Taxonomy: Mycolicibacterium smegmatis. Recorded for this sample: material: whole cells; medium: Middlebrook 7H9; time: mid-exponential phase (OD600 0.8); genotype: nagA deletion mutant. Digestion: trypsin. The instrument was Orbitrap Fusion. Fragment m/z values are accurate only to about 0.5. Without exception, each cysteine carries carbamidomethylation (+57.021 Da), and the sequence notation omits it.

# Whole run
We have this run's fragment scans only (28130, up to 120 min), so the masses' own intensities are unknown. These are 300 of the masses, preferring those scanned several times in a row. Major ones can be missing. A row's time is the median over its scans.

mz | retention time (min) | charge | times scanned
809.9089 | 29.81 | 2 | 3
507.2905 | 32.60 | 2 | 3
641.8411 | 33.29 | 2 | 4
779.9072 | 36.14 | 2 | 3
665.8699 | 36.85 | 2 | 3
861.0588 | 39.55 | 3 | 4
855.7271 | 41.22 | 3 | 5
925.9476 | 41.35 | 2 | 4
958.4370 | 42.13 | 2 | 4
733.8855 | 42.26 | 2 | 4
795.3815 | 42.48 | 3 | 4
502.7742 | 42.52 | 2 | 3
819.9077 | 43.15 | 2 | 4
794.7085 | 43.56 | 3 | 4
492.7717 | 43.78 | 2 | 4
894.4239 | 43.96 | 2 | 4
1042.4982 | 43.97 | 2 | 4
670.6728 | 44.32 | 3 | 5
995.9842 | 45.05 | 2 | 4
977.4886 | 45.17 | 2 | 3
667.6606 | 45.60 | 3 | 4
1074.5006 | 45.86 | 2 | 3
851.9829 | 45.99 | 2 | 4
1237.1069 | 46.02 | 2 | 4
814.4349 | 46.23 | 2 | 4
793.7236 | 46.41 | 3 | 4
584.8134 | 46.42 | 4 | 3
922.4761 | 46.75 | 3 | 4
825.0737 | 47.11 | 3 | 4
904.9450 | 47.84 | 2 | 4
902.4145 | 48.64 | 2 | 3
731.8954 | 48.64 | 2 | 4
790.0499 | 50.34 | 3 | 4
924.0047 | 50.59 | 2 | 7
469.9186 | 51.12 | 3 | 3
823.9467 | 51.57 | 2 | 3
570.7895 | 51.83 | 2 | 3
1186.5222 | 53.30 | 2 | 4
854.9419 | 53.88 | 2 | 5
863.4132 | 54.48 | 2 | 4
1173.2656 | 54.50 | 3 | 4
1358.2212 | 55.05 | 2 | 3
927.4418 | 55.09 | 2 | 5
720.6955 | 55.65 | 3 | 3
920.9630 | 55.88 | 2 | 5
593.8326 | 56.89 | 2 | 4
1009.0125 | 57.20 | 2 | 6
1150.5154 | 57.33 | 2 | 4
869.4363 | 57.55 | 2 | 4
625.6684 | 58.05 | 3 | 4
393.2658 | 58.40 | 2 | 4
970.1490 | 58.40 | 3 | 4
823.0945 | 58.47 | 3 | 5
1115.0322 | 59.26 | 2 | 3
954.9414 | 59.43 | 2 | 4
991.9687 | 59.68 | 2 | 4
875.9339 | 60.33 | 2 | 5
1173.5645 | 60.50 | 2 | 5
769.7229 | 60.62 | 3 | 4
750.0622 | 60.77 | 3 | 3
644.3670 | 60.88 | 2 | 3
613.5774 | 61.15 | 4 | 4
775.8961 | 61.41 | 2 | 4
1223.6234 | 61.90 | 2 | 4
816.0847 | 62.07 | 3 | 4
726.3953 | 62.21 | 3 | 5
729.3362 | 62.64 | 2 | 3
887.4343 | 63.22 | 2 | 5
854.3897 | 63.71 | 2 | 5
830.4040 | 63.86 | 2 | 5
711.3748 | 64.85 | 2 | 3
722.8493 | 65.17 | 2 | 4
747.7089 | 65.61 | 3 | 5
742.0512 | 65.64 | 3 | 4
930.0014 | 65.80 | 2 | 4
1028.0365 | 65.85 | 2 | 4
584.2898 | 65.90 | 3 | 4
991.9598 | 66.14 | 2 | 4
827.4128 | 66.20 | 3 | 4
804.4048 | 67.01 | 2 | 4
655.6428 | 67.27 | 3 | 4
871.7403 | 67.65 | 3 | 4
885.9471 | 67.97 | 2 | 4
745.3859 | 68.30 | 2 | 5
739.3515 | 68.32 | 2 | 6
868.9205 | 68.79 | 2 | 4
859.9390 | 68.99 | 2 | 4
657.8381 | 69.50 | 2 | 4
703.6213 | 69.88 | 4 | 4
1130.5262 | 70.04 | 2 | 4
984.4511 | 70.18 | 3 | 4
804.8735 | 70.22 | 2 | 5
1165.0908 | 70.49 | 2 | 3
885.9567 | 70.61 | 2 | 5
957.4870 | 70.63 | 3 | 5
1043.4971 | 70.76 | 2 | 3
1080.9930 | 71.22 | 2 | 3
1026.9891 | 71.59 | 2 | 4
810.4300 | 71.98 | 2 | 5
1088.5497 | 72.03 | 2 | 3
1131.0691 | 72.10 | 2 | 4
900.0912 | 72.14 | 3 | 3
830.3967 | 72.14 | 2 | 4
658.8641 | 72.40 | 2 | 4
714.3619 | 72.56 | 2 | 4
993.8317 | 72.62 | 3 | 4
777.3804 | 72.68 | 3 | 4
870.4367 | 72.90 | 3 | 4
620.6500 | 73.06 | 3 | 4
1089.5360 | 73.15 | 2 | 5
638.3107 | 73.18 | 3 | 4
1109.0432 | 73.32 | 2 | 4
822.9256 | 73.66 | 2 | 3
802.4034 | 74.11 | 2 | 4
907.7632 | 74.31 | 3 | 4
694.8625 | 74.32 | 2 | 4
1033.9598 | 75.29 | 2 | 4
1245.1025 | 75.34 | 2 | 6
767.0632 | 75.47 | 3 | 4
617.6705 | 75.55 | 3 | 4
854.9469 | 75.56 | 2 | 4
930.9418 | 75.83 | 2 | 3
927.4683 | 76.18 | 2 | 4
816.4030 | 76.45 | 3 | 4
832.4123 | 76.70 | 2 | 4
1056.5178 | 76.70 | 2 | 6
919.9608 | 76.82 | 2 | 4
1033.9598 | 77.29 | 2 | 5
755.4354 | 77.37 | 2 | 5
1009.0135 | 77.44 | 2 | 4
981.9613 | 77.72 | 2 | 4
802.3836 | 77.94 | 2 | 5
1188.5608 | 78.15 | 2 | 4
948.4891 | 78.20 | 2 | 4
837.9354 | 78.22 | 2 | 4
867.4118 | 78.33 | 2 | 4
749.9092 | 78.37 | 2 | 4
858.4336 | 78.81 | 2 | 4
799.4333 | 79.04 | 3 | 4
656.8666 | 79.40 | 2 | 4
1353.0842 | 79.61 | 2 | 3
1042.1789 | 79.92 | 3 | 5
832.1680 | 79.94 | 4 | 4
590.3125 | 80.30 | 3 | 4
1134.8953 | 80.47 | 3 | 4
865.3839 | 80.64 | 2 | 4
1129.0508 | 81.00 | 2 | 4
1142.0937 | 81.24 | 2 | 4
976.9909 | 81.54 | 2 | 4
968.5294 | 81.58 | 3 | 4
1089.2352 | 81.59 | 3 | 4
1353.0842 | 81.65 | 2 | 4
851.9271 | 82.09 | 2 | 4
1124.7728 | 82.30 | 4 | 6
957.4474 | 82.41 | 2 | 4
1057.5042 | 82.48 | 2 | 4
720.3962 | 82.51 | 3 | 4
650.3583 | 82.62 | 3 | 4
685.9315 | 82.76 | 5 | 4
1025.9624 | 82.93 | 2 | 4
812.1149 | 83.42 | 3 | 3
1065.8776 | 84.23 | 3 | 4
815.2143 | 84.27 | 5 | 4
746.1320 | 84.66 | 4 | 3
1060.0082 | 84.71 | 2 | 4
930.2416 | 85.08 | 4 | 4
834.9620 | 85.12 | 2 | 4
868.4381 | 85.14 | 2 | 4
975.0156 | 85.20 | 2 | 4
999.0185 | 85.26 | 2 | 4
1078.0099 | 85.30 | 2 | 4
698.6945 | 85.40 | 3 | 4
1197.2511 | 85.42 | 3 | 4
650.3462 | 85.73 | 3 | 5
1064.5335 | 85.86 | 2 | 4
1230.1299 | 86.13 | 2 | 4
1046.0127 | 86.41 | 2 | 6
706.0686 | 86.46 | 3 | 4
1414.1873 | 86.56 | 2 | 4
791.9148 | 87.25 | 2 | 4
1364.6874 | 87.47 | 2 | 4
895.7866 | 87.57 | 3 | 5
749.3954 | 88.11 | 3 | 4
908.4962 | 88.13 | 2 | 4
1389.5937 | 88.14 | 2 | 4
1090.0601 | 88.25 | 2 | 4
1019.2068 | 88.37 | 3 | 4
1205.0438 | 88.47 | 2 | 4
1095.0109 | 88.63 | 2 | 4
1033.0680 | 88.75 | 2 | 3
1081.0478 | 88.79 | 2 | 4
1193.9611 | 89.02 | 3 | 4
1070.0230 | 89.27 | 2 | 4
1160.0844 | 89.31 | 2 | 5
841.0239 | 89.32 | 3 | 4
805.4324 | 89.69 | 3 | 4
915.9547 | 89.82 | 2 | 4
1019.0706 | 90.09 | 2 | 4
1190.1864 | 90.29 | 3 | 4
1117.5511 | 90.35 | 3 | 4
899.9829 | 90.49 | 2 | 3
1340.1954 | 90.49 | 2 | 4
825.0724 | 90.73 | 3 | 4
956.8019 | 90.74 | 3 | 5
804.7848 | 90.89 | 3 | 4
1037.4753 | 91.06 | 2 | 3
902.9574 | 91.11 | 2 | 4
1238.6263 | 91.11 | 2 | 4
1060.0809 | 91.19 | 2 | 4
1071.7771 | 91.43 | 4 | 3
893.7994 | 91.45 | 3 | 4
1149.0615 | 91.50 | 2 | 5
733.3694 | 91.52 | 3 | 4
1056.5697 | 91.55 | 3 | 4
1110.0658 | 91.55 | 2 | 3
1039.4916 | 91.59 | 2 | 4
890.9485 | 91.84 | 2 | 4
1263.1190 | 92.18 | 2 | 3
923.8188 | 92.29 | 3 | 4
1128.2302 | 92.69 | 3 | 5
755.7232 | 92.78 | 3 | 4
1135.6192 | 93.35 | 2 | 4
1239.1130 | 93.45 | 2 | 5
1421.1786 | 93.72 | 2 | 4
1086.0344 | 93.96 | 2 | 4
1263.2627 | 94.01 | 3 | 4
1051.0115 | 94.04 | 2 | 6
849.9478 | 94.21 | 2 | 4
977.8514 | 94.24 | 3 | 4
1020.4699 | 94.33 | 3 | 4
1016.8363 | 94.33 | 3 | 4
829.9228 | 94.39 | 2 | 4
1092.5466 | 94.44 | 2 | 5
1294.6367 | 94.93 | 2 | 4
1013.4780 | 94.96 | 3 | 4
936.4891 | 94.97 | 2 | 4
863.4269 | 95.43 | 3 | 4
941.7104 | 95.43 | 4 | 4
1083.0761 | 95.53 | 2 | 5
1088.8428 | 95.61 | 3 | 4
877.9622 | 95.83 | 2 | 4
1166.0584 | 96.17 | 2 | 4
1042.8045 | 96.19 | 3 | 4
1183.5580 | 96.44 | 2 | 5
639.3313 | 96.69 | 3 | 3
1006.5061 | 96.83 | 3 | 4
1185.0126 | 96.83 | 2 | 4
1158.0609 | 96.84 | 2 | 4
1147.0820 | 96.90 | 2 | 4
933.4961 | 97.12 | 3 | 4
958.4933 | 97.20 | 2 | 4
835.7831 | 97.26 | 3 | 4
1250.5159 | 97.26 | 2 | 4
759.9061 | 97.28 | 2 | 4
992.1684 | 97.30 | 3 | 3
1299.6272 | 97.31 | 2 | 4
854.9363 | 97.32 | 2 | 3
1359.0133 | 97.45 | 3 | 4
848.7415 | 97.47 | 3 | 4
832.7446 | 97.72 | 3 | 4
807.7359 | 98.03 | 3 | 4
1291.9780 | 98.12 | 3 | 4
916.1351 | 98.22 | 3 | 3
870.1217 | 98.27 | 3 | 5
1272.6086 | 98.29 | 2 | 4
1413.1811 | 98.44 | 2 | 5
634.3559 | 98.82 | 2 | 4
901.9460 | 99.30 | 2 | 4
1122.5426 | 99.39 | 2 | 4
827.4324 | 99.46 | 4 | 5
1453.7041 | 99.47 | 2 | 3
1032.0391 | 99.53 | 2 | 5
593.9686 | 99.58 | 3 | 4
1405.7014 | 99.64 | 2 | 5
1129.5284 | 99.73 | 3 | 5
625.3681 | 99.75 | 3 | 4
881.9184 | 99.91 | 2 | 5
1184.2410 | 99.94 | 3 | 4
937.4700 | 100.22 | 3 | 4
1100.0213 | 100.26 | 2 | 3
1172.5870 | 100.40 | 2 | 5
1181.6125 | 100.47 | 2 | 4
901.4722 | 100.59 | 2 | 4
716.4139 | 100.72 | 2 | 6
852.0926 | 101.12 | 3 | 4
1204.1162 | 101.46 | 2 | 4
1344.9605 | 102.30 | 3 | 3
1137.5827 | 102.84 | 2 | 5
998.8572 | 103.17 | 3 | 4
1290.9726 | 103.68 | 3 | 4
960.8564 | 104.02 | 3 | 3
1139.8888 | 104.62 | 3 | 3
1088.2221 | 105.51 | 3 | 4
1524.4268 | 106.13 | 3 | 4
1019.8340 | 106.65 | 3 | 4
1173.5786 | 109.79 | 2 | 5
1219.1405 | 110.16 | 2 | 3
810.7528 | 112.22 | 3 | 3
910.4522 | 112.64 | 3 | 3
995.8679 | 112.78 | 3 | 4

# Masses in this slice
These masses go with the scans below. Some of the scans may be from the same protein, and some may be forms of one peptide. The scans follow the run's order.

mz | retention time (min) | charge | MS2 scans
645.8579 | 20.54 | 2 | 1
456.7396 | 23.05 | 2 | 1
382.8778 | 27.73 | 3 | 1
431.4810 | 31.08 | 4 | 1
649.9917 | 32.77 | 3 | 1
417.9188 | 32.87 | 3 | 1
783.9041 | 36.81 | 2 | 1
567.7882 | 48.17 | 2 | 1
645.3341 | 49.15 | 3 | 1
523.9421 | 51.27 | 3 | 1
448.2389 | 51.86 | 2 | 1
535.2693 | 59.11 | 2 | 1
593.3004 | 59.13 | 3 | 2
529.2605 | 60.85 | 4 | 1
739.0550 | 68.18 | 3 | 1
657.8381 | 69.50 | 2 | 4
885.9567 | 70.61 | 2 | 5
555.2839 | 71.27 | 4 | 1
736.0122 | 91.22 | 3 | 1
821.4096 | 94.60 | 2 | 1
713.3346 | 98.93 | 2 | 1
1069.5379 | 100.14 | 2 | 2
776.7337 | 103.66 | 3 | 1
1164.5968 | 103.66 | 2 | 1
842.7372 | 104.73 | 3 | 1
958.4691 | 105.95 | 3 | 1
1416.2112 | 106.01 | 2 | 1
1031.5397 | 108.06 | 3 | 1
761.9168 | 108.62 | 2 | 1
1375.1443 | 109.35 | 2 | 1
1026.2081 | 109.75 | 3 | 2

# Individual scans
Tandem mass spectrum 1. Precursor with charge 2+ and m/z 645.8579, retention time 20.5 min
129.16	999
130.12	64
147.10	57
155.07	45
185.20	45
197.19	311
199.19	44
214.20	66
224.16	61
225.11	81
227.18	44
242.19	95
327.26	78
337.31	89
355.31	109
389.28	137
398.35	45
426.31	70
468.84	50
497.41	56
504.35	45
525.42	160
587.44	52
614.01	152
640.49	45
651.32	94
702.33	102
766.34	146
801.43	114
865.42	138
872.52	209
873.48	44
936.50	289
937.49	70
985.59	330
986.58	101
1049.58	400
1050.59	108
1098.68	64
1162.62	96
Potential peptides: {"KIIAVDM[+15.9949]DNKK": "99%"}
Source protein: Zinc-dependent alcohol dehydrogenase AdhE2 (adhE2, I7GBX4)
Peak annotations:
  129.16 y1-H2O
  147.10 y1
  214.20 a2
  224.16 b2-H2O
  225.11 b2-NH3
  242.19 b2
  327.26 a3
  337.31 b3-H2O
  355.31 b3
  389.28 y3
  398.35 a4
  426.31 b4
  468.84 y8(2+)
  497.41 a5
  504.35 y4
  525.42 b5
  640.49 b6
  651.32 y5
  766.34 y6
  865.42 y7
  936.50 y8
  937.49 y8 13C
  1049.58 y9
  1050.59 y9 13C
  1162.62 y10

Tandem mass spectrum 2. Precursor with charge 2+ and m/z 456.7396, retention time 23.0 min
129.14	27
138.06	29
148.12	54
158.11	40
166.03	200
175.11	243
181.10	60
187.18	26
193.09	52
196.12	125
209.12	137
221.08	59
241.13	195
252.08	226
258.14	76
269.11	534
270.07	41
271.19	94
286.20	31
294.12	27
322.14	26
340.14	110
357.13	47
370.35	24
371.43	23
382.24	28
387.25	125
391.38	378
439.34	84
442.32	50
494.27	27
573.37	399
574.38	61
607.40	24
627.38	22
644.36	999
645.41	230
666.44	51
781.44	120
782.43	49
Potential peptides: {"MHAGEVLR": "99%"}
Source protein: Zinc-dependent alcohol dehydrogenase AdhE2 (adhE2, I7GBX4)
Peak annotations:
  158.11 y1-NH3
  175.11 y1
  241.13 a2
  252.08 b2-NH3
  269.11 b2
  271.19 y2-NH3
  322.14 b3-H2O
  340.14 b3
  387.25 y3
  391.38 y7(2+)
  573.37 y5
  574.38 y5 13C
  607.40 b6-H2O
  627.38 y6-NH3
  644.36 y6
  645.41 y6 13C
  781.44 y7
  782.43 y7 13C

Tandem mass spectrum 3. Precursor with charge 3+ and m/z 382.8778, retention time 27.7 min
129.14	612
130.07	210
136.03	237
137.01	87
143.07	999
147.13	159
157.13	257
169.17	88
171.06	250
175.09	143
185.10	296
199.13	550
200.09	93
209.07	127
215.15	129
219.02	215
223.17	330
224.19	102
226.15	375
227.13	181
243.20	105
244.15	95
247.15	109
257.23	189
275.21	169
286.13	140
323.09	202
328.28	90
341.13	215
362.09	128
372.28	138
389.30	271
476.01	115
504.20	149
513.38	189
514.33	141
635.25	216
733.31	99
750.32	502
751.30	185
Against scan 1, the neutral mass is about 144.09 Da lighter. Recurring here: scan 1's y1, y3 and y4.
Potential peptides: {"IIAVDMDNKK": "99%"}
Source protein: Zinc-dependent alcohol dehydrogenase AdhE2 (adhE2, I7GBX4)
Peak annotations:
  129.14 y1-H2O
  147.13 y1
  199.13 a2
  275.21 y2
  389.30 y3
  504.20 y4
  635.25 y5
  733.31 y6-NH3
  750.32 y6
  751.30 y6 13C

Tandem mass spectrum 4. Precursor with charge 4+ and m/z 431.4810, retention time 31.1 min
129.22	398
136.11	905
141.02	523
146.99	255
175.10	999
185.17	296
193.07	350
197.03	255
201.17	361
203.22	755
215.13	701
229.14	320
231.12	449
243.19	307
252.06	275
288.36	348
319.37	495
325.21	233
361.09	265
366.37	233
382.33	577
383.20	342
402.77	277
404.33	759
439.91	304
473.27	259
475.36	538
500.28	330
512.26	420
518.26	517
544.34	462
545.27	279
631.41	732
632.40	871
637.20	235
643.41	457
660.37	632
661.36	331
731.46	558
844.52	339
Potential peptides: {"IEPATDDHLVEVTKR": "99%"}
Source protein: Pyridoxamine 5'-phosphate oxidase-related, FMN-binding protein (MSMEI_5565, I7FL29)
Peak annotations:
  175.10 y1
  215.13 a2
  243.19 b2
  252.06 y4(2+)
  366.37 y6(2+) or y9(3+)
  404.33 y3
  512.26 b5
  632.40 y5
  660.37 b12(2+)
  731.46 y6
  844.52 y7

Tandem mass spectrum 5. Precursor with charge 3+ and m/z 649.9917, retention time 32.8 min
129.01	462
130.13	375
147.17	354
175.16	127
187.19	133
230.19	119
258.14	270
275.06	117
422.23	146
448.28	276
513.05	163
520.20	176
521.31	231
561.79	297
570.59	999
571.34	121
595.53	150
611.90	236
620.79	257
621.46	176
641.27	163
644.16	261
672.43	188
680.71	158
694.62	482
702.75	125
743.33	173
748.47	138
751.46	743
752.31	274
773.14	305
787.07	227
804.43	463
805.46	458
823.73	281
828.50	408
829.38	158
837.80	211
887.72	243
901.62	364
Potential peptides: {"RGRPHLCFDTFNATQK": "99%"}
Source protein: Zinc-dependent alcohol dehydrogenase AdhE2 (adhE2, I7GBX4)
Peak annotations:
  129.01 a1 or y1-H2O
  147.17 y1
  258.14 y2-NH3
  275.06 y2
  513.05 b8(2+)
  570.59 b9(2+)
  611.90 b10-H2O(2+)
  620.79 b10(2+)
  644.16 p-H2O(3+)
  694.62 b11(2+)
  751.46 b12(2+)
  787.07 b13(2+)
  828.50 b14-H2O(2+)
  837.80 b14(2+)
  901.62 b15(2+)

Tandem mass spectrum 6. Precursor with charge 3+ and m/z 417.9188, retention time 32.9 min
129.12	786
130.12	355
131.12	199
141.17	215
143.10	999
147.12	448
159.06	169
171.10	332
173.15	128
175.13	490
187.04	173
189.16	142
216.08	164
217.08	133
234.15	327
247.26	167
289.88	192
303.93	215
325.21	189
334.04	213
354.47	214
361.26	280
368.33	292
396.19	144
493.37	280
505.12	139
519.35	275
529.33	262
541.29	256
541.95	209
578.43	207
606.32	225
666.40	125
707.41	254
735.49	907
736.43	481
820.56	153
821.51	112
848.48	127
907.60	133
Potential peptides: {"TLPTGPAPKKNK": "40%", "AVPARPALELSK": "5%"}
More than one peptide fits the precursor and some of the fragments.
Source protein: Rhomboid-like protein (MSMEI_4777, I7FIM4), if the peptide is right
Peak annotations (first sequence):
  129.12 y1-H2O
  147.12 y1
  187.04 a2
  368.33 b8(2+)
  519.35 y10(2+)
  735.49 b8
  736.43 b8 13C

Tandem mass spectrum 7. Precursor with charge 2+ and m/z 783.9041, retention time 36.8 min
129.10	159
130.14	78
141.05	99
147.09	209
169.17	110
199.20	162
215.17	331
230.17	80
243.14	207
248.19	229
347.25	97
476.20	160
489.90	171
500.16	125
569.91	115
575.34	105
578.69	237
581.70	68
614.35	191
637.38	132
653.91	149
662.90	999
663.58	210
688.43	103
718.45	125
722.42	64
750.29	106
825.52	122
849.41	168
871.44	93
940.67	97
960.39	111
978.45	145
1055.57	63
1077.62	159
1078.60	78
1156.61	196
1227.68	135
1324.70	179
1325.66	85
Against scan 4, this peptide measures about 156.10 Da lighter. Shared peaks include scan 4's b2. Shifted by that mass: that scan's y3 to 248.19 (y2 here), y5 to 476.20 (y4 here), y6 to 575.34 (y5 here), y7 to 688.43 (y6 here).
Potential peptides: {"IEPATDDHLVEVTK": "99%"}
Source protein: Pyridoxamine 5'-phosphate oxidase-related, FMN-binding protein (MSMEI_5565, I7FL29)
Peak annotations:
  129.10 y1-H2O
  147.09 y1
  215.17 a2
  230.17 y2-H2O
  243.14 b2
  248.19 y2
  347.25 y3
  476.20 y4
  569.91 y10-H2O(2+)
  575.34 y5
  614.35 y11(2+)
  653.91 y12-H2O(2+)
  662.90 y12(2+)
  688.43 y6
  718.45 y13-H2O(2+)
  825.52 y7
  940.67 y8
  1055.57 y9
  1156.61 y10
  1227.68 y11
  1324.70 y12
  1325.66 y12 13C

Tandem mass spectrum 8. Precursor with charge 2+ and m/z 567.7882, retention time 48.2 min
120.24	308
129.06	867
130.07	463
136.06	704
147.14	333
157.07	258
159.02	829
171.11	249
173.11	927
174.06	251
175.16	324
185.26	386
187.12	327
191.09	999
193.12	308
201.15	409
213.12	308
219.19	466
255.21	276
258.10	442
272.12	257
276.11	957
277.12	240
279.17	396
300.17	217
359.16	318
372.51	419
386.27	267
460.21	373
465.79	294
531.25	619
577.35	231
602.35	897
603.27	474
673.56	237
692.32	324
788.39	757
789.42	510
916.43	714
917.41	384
Potential peptides: {"AFGAWAATSPR": "99%"}
Source protein: Succinic semialdehyde dehydrogenase (MSMEG_0582, A0QQ05)
Peak annotations:
  120.24 imm(F)
  157.07 y1-H2O
  159.02 imm(W)
  175.16 y1
  191.09 a2
  201.15 b2-H2O
  219.19 b2
  255.21 y2-NH3
  258.10 b3-H2O
  272.12 y2
  276.11 b3
  359.16 y3
  460.21 y4
  531.25 y5
  602.35 y6
  603.27 y6 13C
  788.39 y7
  916.43 y9
  917.41 y9 13C

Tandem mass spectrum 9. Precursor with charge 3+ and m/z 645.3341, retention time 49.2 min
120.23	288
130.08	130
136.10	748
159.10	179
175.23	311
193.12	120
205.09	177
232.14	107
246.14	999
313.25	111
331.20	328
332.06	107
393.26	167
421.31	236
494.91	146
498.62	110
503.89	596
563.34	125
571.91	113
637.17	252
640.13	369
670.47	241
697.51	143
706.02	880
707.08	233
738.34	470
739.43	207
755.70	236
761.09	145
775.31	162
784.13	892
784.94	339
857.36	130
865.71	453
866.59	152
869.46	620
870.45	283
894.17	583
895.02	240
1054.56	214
Potential peptides: {"FGYGVATIEQHVSVDRR": "99%"}
Source protein: Enhanced intracellular survival protein (MSMEG_3513, A0QY29)
Peak annotations:
  136.10 imm(Y)
  175.23 y1
  205.09 b2
  313.25 y2-H2O
  331.20 y2
  503.89 y13(3+)
  563.34 y9(2+)
  670.47 y11(2+)
  706.02 y12(2+)
  755.70 y13(2+)
  784.13 y14(2+)
  865.71 y15(2+)
  894.17 y16(2+)

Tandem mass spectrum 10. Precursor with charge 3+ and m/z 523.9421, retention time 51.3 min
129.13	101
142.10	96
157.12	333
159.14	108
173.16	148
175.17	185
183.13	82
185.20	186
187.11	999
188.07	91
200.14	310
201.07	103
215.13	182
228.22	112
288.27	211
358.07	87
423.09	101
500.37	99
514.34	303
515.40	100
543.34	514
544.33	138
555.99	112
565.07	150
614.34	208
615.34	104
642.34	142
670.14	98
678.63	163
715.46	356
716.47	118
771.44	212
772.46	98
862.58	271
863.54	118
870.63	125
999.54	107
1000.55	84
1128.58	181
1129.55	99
Potential peptides: {"DVNIEEVEKPELR": "99%"}
Source protein: DUF2469 family protein (MSMEI_2382, I7FBG0)
Peak annotations:
  157.12 y1-H2O
  175.17 y1
  187.11 a2
  215.13 b2
  288.27 y2
  500.37 y8(2+)
  514.34 y4
  515.40 y4 13C
  543.34 a5
  555.99 y9-H2O(2+)
  565.07 y9(2+)
  678.63 y11(2+)
  771.44 y6
  772.46 y6 13C
  870.63 y7
  999.54 y8
  1000.55 y8 13C
  1128.58 y9
  1129.55 y9 13C

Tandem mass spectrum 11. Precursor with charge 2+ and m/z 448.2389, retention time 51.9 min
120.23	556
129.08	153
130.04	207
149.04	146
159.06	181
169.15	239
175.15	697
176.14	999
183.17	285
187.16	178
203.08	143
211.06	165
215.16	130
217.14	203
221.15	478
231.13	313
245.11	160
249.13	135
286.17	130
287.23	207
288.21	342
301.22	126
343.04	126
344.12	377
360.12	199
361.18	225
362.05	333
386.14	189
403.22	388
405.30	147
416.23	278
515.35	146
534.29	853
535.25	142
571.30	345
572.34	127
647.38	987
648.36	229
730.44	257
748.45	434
Potential peptides: {"FTLMVER": "99%"}
Source protein: Pyridoxamine 5'-phosphate oxidase-related, FMN-binding protein (MSMEI_5565, I7FL29)
Peak annotations:
  175.15 y1
  221.15 a2
  231.13 b2-H2O
  249.13 b2
  286.17 y2-H2O
  287.23 y2-NH3
  344.12 b3-H2O
  403.22 y3
  534.29 y4
  535.25 y4 13C
  647.38 y5
  648.36 y5 13C
  730.44 y6-H2O
  748.45 y6

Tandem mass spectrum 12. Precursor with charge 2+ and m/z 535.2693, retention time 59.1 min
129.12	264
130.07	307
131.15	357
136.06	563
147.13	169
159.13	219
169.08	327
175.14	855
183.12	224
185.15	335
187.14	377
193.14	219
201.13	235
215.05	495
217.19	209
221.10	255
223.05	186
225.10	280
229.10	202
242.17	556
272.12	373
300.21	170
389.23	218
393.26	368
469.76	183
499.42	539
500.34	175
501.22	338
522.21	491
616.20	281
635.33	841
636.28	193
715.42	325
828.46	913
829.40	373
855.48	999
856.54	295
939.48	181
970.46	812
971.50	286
Potential peptides: {"VDGYLEFAR": "99%"}
Source protein: Pyridoxamine 5'-phosphate oxidase-related, FMN-binding protein (MSMEI_5565, I7FL29)
Peak annotations:
  136.06 imm(Y)
  175.14 y1
  187.14 a2
  215.05 b2
  229.10 y2-NH3
  272.12 b3
  393.26 y3
  522.21 y4
  635.33 y5
  636.28 y5 13C
  855.48 y7
  856.54 y7 13C
  970.46 y8
  971.50 y8 13C

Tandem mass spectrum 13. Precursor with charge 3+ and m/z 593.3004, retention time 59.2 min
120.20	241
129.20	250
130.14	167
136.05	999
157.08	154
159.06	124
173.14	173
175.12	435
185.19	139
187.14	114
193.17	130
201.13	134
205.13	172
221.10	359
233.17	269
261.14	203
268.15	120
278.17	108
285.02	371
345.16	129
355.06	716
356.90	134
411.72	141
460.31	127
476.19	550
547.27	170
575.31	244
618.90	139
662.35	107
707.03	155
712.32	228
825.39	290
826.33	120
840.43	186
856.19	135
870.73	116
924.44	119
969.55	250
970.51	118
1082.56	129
Potential peptides: {"FGYGVATIEQHVSVDR": "99%"}
Source protein: Enhanced intracellular survival protein (MSMEG_3513, A0QY29)
Peak annotations:
  136.05 imm(Y)
  157.08 y1-H2O
  175.12 y1
  187.14 b2-H2O
  205.13 b2
  356.90 y6(2+)
  476.19 y4
  575.31 y5
  618.90 y11-H2O(2+)
  712.32 y6
  840.43 y7
  969.55 y8
  970.51 y8 13C
  1082.56 y9

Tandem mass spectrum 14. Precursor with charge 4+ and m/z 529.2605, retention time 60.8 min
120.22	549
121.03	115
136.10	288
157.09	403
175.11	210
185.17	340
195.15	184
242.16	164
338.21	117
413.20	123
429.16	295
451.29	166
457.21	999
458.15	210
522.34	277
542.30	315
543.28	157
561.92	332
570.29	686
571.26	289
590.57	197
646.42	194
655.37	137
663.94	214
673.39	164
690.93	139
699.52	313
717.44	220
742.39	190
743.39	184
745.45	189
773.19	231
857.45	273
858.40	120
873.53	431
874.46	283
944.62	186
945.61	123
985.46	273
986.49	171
Potential peptides: {"RGGGELFAFGHQDGYALYR": "99%"}
Source protein: Enhanced intracellular survival protein (MSMEG_3513, A0QY29)
Peak annotations:
  120.22 imm(F)
  136.10 imm(Y)
  157.09 y1-H2O
  175.11 y1
  338.21 y2
  429.16 y7(2+) or a5
  451.29 y3
  457.21 b5
  458.15 b5 13C
  522.34 y4
  542.30 a6
  561.92 y9(2+)
  570.29 b6
  571.26 b6 13C
  663.94 y11(2+)
  699.52 y12(2+)
  717.44 b7
  742.39 y6
  773.19 y13(2+)
  857.45 y7
  858.40 y7 13C
  985.46 y8
  986.49 y8 13C

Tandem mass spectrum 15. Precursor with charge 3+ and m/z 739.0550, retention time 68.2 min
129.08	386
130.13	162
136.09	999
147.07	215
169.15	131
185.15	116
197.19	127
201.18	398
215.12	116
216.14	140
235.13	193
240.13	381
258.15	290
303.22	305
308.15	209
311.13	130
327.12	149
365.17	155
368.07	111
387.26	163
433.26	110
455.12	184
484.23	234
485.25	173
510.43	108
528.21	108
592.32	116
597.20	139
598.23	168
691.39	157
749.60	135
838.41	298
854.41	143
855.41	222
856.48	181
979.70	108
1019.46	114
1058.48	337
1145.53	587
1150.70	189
Potential peptides: {"EQFLAEPHIAALSVYAGDKR": "60%"}
Source protein: Pyridoxamine 5'-phosphate oxidase-related, FMN-binding protein (MSMEI_5565, I7FL29), if the peptide is right
Peak annotations:
  136.09 imm(Y)
  240.13 b2-H2O
  258.15 b2
  303.22 y2
  387.26 b3-H2O
  691.39 y6-H2O
  749.60 y14(2+)
  979.70 y18(2+)
  1150.70 y11

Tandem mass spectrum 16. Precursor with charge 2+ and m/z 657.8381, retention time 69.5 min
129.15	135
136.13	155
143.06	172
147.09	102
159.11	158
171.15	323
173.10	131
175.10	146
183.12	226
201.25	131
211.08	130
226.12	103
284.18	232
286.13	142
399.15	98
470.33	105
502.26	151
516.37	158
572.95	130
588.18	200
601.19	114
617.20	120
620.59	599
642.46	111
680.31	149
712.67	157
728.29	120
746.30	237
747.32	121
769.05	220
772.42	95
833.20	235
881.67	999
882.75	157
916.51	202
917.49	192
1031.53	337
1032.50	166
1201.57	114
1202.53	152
Potential peptides: {"IGLDGIEDAFHK": "99%"}
Source protein: Zinc-dependent alcohol dehydrogenase AdhE2 (adhE2, I7GBX4)
Peak annotations:
  129.15 y1-H2O
  143.06 a2
  147.09 y1
  171.15 b2
  284.18 y2 or b3
  399.15 b4
  502.26 y4
  516.37 y9(2+)
  572.95 y10(2+)
  617.20 y5
  680.31 b7-H2O
  746.30 y6
  747.32 y6 13C
  916.51 y8
  1031.53 y9
  1032.50 y9 13C
  1201.57 y11

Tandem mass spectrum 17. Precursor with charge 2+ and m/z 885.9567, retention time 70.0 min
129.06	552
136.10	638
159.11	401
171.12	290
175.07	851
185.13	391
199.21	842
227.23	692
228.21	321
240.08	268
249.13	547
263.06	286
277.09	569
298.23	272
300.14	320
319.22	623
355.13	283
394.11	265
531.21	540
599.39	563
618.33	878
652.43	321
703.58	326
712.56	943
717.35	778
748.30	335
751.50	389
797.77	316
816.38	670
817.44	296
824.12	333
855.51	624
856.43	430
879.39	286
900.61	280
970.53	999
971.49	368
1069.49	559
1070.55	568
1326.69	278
Compared with scan 12, the neutral mass is about 701.37 Da heavier. The peaks in common include that scan's y1, y7 and y8.
Potential peptides: {"YLAPEKVDGYLEFAR": "99%"}
Source protein: Pyridoxamine 5'-phosphate oxidase-related, FMN-binding protein (MSMEI_5565, I7FL29)
Peak annotations:
  175.07 y1
  249.13 a2
  277.09 b2
  599.39 y10(2+)
  712.56 y12(2+)
  748.30 y13(2+)
  855.51 y7
  856.43 y7 13C
  970.53 y8
  971.49 y8 13C
  1069.49 y9
  1326.69 y11

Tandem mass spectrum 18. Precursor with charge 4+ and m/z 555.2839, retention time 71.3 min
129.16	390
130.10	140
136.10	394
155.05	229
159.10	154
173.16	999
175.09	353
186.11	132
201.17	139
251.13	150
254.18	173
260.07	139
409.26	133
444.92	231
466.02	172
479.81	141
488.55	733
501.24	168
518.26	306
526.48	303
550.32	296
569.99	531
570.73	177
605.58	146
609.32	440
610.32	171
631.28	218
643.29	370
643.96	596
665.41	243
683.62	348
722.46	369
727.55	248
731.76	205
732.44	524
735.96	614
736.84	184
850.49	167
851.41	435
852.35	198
Potential peptides: {"EYKDIVGQFSYVVETERR": "90%"}
Source protein: DUF2469 family protein (MSMEI_2382, I7FBG0)
Peak annotations:
  136.10 imm(Y)
  175.09 y1
  444.92 y7(2+)
  518.26 b4-H2O or y13-H2O(3+)
  526.48 y8(2+)
  569.99 y9(2+)
  631.28 b5-H2O
  643.29 y10(2+)
  735.96 y12(2+)

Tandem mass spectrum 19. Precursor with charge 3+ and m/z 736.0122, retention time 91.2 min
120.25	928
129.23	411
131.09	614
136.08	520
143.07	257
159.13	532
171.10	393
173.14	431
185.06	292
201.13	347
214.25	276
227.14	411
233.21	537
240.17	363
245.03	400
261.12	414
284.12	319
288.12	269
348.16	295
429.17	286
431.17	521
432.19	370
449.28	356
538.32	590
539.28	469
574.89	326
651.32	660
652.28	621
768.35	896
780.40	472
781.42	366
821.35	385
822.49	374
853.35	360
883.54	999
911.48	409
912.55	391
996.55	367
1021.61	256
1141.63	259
Potential peptides: {"SAEDLEKYETEMELSLYR": "90%"}
Source protein: DUF2469 family protein (MSMEI_2382, I7FBG0)
Peak annotations:
  131.09 a2
  136.08 imm(Y)
  159.13 b2
  288.12 b3
  538.32 y4
  651.32 y5
  780.40 y6
  911.48 y7
  1141.63 y9

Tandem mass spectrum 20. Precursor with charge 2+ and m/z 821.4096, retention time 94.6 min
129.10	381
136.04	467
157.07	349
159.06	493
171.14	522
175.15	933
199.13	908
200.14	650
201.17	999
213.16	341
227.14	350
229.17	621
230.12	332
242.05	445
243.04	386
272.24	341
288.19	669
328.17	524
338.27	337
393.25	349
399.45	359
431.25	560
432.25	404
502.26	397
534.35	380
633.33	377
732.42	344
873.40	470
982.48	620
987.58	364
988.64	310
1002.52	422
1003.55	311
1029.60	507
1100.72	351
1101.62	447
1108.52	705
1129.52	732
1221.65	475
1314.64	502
Potential peptides: {"DIVGQFSYVVETER": "99%"}
Source protein: DUF2469 family protein (MSMEI_2382, I7FBG0)
Peak annotations:
  136.04 imm(Y)
  157.07 y1-H2O
  175.15 y1
  201.17 a2
  229.17 b2
  328.17 b3
  534.35 y4
  633.33 y5
  732.42 y6
  982.48 y8
  1108.52 b10
  1129.52 y9
  1314.64 y11

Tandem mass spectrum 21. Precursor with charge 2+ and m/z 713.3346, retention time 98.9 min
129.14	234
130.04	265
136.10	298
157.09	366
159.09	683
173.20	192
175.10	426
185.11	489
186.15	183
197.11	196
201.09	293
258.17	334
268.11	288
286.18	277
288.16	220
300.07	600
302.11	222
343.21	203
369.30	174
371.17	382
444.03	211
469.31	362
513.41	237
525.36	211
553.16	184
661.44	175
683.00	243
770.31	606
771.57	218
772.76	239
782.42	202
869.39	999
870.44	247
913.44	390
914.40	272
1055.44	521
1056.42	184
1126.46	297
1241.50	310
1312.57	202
Potential peptides: {"LADAWVWDMYR": "99%"}
Source protein: DUF2469 family protein (MSMEI_2382, I7FBG0)
Peak annotations:
  136.10 imm(Y)
  157.09 a2 or y1-H2O
  159.09 imm(W)
  175.10 y1
  185.11 b2
  300.07 b3
  343.21 a4
  371.17 b4
  469.31 y3
  770.31 y5
  869.39 y6
  870.44 y6 13C
  1055.44 y7
  1056.42 y7 13C
  1126.46 y8
  1241.50 y9
  1312.57 y10

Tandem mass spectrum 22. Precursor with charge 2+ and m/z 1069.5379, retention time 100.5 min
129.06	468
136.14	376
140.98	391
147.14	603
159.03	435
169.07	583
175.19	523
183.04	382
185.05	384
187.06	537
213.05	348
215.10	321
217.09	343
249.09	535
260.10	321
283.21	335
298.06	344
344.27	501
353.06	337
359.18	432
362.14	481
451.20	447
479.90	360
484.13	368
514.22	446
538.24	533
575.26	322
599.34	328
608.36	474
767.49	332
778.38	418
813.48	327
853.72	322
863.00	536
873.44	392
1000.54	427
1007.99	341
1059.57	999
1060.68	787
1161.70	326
Potential peptides: {"M[+15.9949]TLTDGTELTPALGIGAFADK": "90%"}
Source protein: Zinc-dependent alcohol dehydrogenase AdhE2 (adhE2, I7GBX4)
Peak annotations:
  129.06 y1-H2O
  147.14 y1
  249.09 b2
  362.14 b3
  608.36 y6
  778.38 y8
  1059.57 y11

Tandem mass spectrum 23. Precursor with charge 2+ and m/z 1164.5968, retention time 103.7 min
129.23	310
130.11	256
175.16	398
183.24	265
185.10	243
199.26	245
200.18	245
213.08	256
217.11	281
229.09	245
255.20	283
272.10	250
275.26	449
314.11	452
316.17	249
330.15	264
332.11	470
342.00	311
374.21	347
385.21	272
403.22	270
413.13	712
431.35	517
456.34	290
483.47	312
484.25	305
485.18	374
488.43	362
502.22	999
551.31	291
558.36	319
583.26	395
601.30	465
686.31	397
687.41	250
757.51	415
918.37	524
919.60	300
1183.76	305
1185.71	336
Potential peptides: {"DDTVAVIGCGGVGDAAIAGAALVGAK": "90%"}
Source protein: Zinc-dependent alcohol dehydrogenase AdhE2 (adhE2, I7GBX4)
Peak annotations:
  213.08 b2-H2O
  275.26 y3
  314.11 b3-H2O
  332.11 b3
  374.21 y4
  403.22 a4
  413.13 b4-H2O
  431.35 b4
  502.22 b5
  558.36 y6
  583.26 b6-H2O
  601.30 b6
  686.31 y8
  757.51 y9

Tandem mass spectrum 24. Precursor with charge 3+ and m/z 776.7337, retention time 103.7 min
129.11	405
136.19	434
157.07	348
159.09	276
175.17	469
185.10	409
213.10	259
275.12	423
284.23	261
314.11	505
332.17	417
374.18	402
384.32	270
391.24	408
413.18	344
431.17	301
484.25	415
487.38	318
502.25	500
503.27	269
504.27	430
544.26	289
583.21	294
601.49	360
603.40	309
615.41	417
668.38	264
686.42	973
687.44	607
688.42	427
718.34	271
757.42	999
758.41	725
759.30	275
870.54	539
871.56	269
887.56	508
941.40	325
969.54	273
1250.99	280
Same neutral mass as scan 23, at another charge and at about the same time. The peaks in common include that scan's b3, b4, b5, y3, y4, y8 and y9.
Potential peptides: {"DDTVAVIGCGGVGDAAIAGAALVGAK": "90%"}
Source protein: Zinc-dependent alcohol dehydrogenase AdhE2 (adhE2, I7GBX4)
Peak annotations:
  129.11 y1-H2O
  213.10 b2-H2O
  275.12 y3
  314.11 b3-H2O
  332.17 b3
  374.18 y4
  413.18 b4-H2O
  431.17 b4
  484.25 b5-H2O
  487.38 y5
  502.25 b5
  583.21 b6-H2O
  601.49 b13(2+)
  668.38 y8-H2O
  686.42 y8
  757.42 y9
  870.54 y10
  871.56 y10 13C
  941.40 y11

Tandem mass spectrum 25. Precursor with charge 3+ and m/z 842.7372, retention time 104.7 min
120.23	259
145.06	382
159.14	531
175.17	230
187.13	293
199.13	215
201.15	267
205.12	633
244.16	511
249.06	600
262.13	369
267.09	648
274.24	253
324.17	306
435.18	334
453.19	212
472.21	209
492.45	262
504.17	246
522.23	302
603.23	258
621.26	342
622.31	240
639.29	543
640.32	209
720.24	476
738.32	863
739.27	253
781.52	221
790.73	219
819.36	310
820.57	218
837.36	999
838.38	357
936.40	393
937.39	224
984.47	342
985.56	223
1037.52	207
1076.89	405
Potential peptides: {"EHGESVVVFMTPEHWLSADLGSV": "99%"}
Source protein: Pyridoxamine 5'-phosphate oxidase-related, FMN-binding protein (MSMEI_5565, I7FL29)
Peak annotations:
  159.14 imm(W)
  187.13 y2-H2O
  205.12 y2
  244.16 y3-H2O
  249.06 b2-H2O
  262.13 y3
  267.09 b2
  324.17 b3
  435.18 b4-H2O
  453.19 b4
  472.21 y5-H2O
  522.23 b5-H2O
  621.26 b6-H2O
  639.29 b6
  640.32 b6 13C
  738.32 b7
  739.27 b7 13C
  781.52 b14-H2O(2+)
  790.73 b14(2+)
  819.36 b8-H2O
  837.36 b8
  838.38 b8 13C
  984.47 b9
  985.56 b9 13C
  1037.52 y19(2+)
  1076.89 b19(2+)

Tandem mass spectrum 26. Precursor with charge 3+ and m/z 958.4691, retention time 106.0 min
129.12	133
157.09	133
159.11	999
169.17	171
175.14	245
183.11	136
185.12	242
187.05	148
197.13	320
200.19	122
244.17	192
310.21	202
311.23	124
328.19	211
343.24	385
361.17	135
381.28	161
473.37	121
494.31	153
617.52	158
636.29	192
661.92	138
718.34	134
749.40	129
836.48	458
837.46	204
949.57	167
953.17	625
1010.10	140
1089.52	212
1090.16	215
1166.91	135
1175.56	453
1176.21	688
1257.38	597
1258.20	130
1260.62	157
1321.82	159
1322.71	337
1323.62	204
Potential peptides: {"SSWYGDCLPERDFPTLISLYLQGR": "99%"}
Source protein: Zinc-dependent alcohol dehydrogenase AdhE2 (adhE2, I7GBX4)
Peak annotations:
  157.09 b2-H2O or y1-H2O
  159.11 imm(W)
  175.14 y1
  343.24 y3-NH3 or b3-H2O
  361.17 b3
  473.37 y4
  636.29 y5
  749.40 y6
  836.48 y7
  837.46 y7 13C
  949.57 y8
  953.17 y16(2+)
  1089.52 y18(2+)
  1175.56 y20(2+)
  1257.38 y21(2+)
  1260.62 y11
  1321.82 b22(2+)

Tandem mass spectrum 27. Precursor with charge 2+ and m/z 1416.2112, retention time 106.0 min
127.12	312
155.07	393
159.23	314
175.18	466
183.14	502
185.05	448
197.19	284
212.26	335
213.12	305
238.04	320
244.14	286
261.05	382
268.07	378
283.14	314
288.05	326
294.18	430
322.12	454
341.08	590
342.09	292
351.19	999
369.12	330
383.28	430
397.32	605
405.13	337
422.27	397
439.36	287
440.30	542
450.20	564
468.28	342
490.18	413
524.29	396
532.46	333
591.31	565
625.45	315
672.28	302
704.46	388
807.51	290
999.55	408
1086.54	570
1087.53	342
Potential peptides: {"GPLTVPIWYQYSPGGEPWVLTGNGSR": "90%"}
Source protein: Pyridoxamine 5'-phosphate oxidase-related, FMN-binding protein (MSMEI_5565, I7FL29)
Peak annotations:
  127.12 a2
  155.07 b2
  159.23 imm(W)
  175.18 y1
  244.14 y2-H2O
  268.07 b3
  351.19 b4-H2O
  369.12 b4
  440.30 a5
  468.28 b5
  490.18 y5
  591.31 y6
  704.46 y7
  999.55 a9
  1086.54 y10
  1087.53 y10 13C

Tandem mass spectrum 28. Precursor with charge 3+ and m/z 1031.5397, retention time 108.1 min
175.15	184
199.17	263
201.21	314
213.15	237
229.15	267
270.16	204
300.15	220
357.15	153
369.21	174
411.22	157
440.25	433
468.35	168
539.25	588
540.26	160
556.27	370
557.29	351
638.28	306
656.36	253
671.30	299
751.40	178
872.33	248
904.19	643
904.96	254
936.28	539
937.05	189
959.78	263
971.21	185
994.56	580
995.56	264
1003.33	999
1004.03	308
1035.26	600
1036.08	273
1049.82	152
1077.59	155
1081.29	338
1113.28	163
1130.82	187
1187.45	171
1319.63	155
Potential peptides: {"DLAGTVVLVGVPTPDM[+15.9949]KLEM[+15.9949]PLIDFFSR": "90%"}
Source protein: Zinc-dependent alcohol dehydrogenase AdhE2 (adhE2, I7GBX4)
Peak annotations:
  175.15 y1
  201.21 a2
  229.15 b2
  300.15 b3
  357.15 b4
  440.25 b5-H2O
  539.25 b6-H2O or y4-NH3
  556.27 y4
  638.28 b7-H2O
  656.36 b7
  671.30 y5
  751.40 b8-H2O
  936.28 y15(2+)
  994.56 y8
  995.56 y8 13C
  1035.26 y17(2+)
  1113.28 y19(2+)
  1319.63 b14

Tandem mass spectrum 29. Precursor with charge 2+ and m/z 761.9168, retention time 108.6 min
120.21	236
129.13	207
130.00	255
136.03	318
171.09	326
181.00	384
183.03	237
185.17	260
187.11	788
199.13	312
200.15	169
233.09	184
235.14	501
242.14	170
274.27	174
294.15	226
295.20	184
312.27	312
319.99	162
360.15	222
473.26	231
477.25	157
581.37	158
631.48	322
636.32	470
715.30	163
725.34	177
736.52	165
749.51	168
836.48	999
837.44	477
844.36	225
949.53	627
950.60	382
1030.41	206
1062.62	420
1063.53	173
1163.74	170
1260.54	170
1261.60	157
Compared with scan 26, the neutral mass is about 1350.57 Da lighter. The peaks in common include that scan's y4, y5, y6, y7 and y8.
Potential peptides: {"DFPTLISLYLQGR": "99%"}
Source protein: Zinc-dependent alcohol dehydrogenase AdhE2 (adhE2, I7GBX4)
Peak annotations:
  120.21 imm(F)
  136.03 imm(Y)
  235.14 a2
  360.15 b3 or y3
  473.26 y4
  636.32 y5
  749.51 y6
  836.48 y7
  837.44 y7 13C
  949.53 y8
  950.60 y8 13C
  1062.62 y9
  1063.53 y9 13C
  1163.74 y10

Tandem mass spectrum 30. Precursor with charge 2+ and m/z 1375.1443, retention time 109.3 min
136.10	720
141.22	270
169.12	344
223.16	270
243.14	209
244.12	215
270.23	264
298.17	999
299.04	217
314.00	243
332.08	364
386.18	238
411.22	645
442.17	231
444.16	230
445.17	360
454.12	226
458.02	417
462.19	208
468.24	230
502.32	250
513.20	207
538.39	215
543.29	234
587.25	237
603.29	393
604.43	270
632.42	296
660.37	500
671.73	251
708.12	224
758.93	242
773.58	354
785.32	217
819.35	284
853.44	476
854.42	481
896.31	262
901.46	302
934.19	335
Potential peptides: {"SKDSELLQQFGAAFAGDMPAELGYGF": "60%"}
Source protein: Enhanced intracellular survival protein (MSMEG_3513, A0QY29), if the peptide is right
Peak annotations:
  136.10 imm(Y)
  223.16 y2
  386.18 y3
  538.39 y5-H2O
  632.42 a6
  660.37 b6
  773.58 b7
  853.44 y8
  901.46 b8

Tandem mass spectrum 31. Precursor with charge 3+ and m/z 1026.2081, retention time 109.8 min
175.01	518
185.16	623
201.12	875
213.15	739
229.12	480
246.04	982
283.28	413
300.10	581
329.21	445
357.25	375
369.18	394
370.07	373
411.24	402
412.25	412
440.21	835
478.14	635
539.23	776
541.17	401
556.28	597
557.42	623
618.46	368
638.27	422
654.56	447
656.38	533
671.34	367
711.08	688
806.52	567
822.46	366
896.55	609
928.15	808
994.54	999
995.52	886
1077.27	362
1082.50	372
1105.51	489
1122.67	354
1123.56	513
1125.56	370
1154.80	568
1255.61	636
Compared with scan 28, the neutral mass is about 15.99 Da lighter. Shared peaks include that scan's b2, b3, b4, b7, y1, y4, y5 and y8. Shifted by that mass, divided by the ion's charge: that scan's y15(2+) to 928.15, y19(2+) to 1105.51.
Potential peptides: {"DLAGTVVLVGVPTPDM[+15.9949]KLEMPLIDFFSR": "75%", "DLAGTVVLVGVPTPDMKLEM[+15.9949]PLIDFFSR": "15%"}
The site of the modification is ambiguous.
Source protein: Zinc-dependent alcohol dehydrogenase AdhE2 (adhE2, I7GBX4)
Peak annotations (first sequence):
  175.01 y1
  201.12 a2
  229.12 b2
  300.10 b3
  357.25 b4
  440.21 b5-H2O
  556.28 y4
  557.42 b6
  656.38 b7
  671.34 y5
  928.15 y15(2+)
  994.54 y8
  1105.51 y19(2+)
  1125.56 y9
  1154.80 y20(2+)

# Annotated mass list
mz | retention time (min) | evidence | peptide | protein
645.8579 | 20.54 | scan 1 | KIIAVDM[+15.9949]DNKK | adhE2
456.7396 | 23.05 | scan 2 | MHAGEVLR | adhE2
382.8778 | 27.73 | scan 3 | IIAVDMDNKK | adhE2
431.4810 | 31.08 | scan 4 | IEPATDDHLVEVTKR | Pyridoxamine 5'-phosphate oxidase-related, FMN-binding protein (I7FL29)
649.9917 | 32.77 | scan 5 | RGRPHLCFDTFNATQK | adhE2
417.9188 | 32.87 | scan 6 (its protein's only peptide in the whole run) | TLPTGPAPKKNK (only a guess) | Rhomboid-like protein (I7FIM4), if the peptide is right (rests on one peptide)
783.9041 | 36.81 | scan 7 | IEPATDDHLVEVTK | Pyridoxamine 5'-phosphate oxidase-related, FMN-binding protein (I7FL29)
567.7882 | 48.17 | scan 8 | AFGAWAATSPR | Succinic semialdehyde dehydrogenase (A0QQ05)
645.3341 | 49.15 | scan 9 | FGYGVATIEQHVSVDRR | Enhanced intracellular survival protein (A0QY29)
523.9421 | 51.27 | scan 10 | DVNIEEVEKPELR | DUF2469 family protein (I7FBG0)
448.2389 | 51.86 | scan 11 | FTLMVER | Pyridoxamine 5'-phosphate oxidase-related, FMN-binding protein (I7FL29)
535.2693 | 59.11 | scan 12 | VDGYLEFAR | Pyridoxamine 5'-phosphate oxidase-related, FMN-binding protein (I7FL29)
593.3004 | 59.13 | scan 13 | FGYGVATIEQHVSVDR | Enhanced intracellular survival protein (A0QY29)
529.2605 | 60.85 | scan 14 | RGGGELFAFGHQDGYALYR | Enhanced intracellular survival protein (A0QY29)
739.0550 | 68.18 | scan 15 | EQFLAEPHIAALSVYAGDKR (uncertain) | Pyridoxamine 5'-phosphate oxidase-related, FMN-binding protein (I7FL29), if the peptide is right
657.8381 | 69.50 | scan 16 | IGLDGIEDAFHK | adhE2
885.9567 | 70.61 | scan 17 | YLAPEKVDGYLEFAR | Pyridoxamine 5'-phosphate oxidase-related, FMN-binding protein (I7FL29)
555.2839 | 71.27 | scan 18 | EYKDIVGQFSYVVETERR | DUF2469 family protein (I7FBG0)
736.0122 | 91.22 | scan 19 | SAEDLEKYETEMELSLYR | DUF2469 family protein (I7FBG0)
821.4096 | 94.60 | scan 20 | DIVGQFSYVVETER | DUF2469 family protein (I7FBG0)
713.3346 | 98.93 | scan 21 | LADAWVWDMYR | DUF2469 family protein (I7FBG0)
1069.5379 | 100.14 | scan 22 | M[+15.9949]TLTDGTELTPALGIGAFADK | adhE2
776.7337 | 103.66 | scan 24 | DDTVAVIGCGGVGDAAIAGAALVGAK | adhE2
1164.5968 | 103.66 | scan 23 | DDTVAVIGCGGVGDAAIAGAALVGAK | adhE2
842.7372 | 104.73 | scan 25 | EHGESVVVFMTPEHWLSADLGSV | Pyridoxamine 5'-phosphate oxidase-related, FMN-binding protein (I7FL29)
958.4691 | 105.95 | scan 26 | SSWYGDCLPERDFPTLISLYLQGR | adhE2
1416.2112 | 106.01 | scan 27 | GPLTVPIWYQYSPGGEPWVLTGNGSR | Pyridoxamine 5'-phosphate oxidase-related, FMN-binding protein (I7FL29)
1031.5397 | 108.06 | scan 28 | DLAGTVVLVGVPTPDM[+15.9949]KLEM[+15.9949]PLIDFFSR | adhE2
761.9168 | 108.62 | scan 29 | DFPTLISLYLQGR | adhE2
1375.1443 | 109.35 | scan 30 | SKDSELLQQFGAAFAGDMPAELGYGF (uncertain) | Enhanced intracellular survival protein (A0QY29), if the peptide is right
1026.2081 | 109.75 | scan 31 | DLAGTVVLVGVPTPDM[+15.9949]KLEMPLIDFFSR (site uncertain) | adhE2

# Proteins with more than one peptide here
- Scans 1, 2, 3, 5, 16, 22, 23, 24, 26, 28, 29 and 31: 10 peptides of Zinc-dependent alcohol dehydrogenase AdhE2 (adhE2, I7GBX4). These scans cover residues 101-137, 180-216, 270-297, 303-326 and 337-356 of its 363 residues.
- Scans 4, 7, 11, 12, 17, 25 and 27: 7 peptides of Pyridoxamine 5'-phosphate oxidase-related, FMN-binding protein (MSMEI_5565, I7FL29). These scans cover residues 29-54, 65-71, 88-117 and 119-141 of its 141 residues. Scan 15 may belong here too.
- Scans 9, 13 and 14: 3 peptides of Enhanced intracellular survival protein (MSMEG_3513, A0QY29). These scans cover residues 129-145 and 205-223 of its 402 residues. Scan 30 may belong here too.
- Scans 10, 18, 19, 20 and 21: 5 peptides of DUF2469 family protein (MSMEI_2382, I7FBG0). These scans cover residues 2-37, 61-71 and 86-98 of its 101 residues.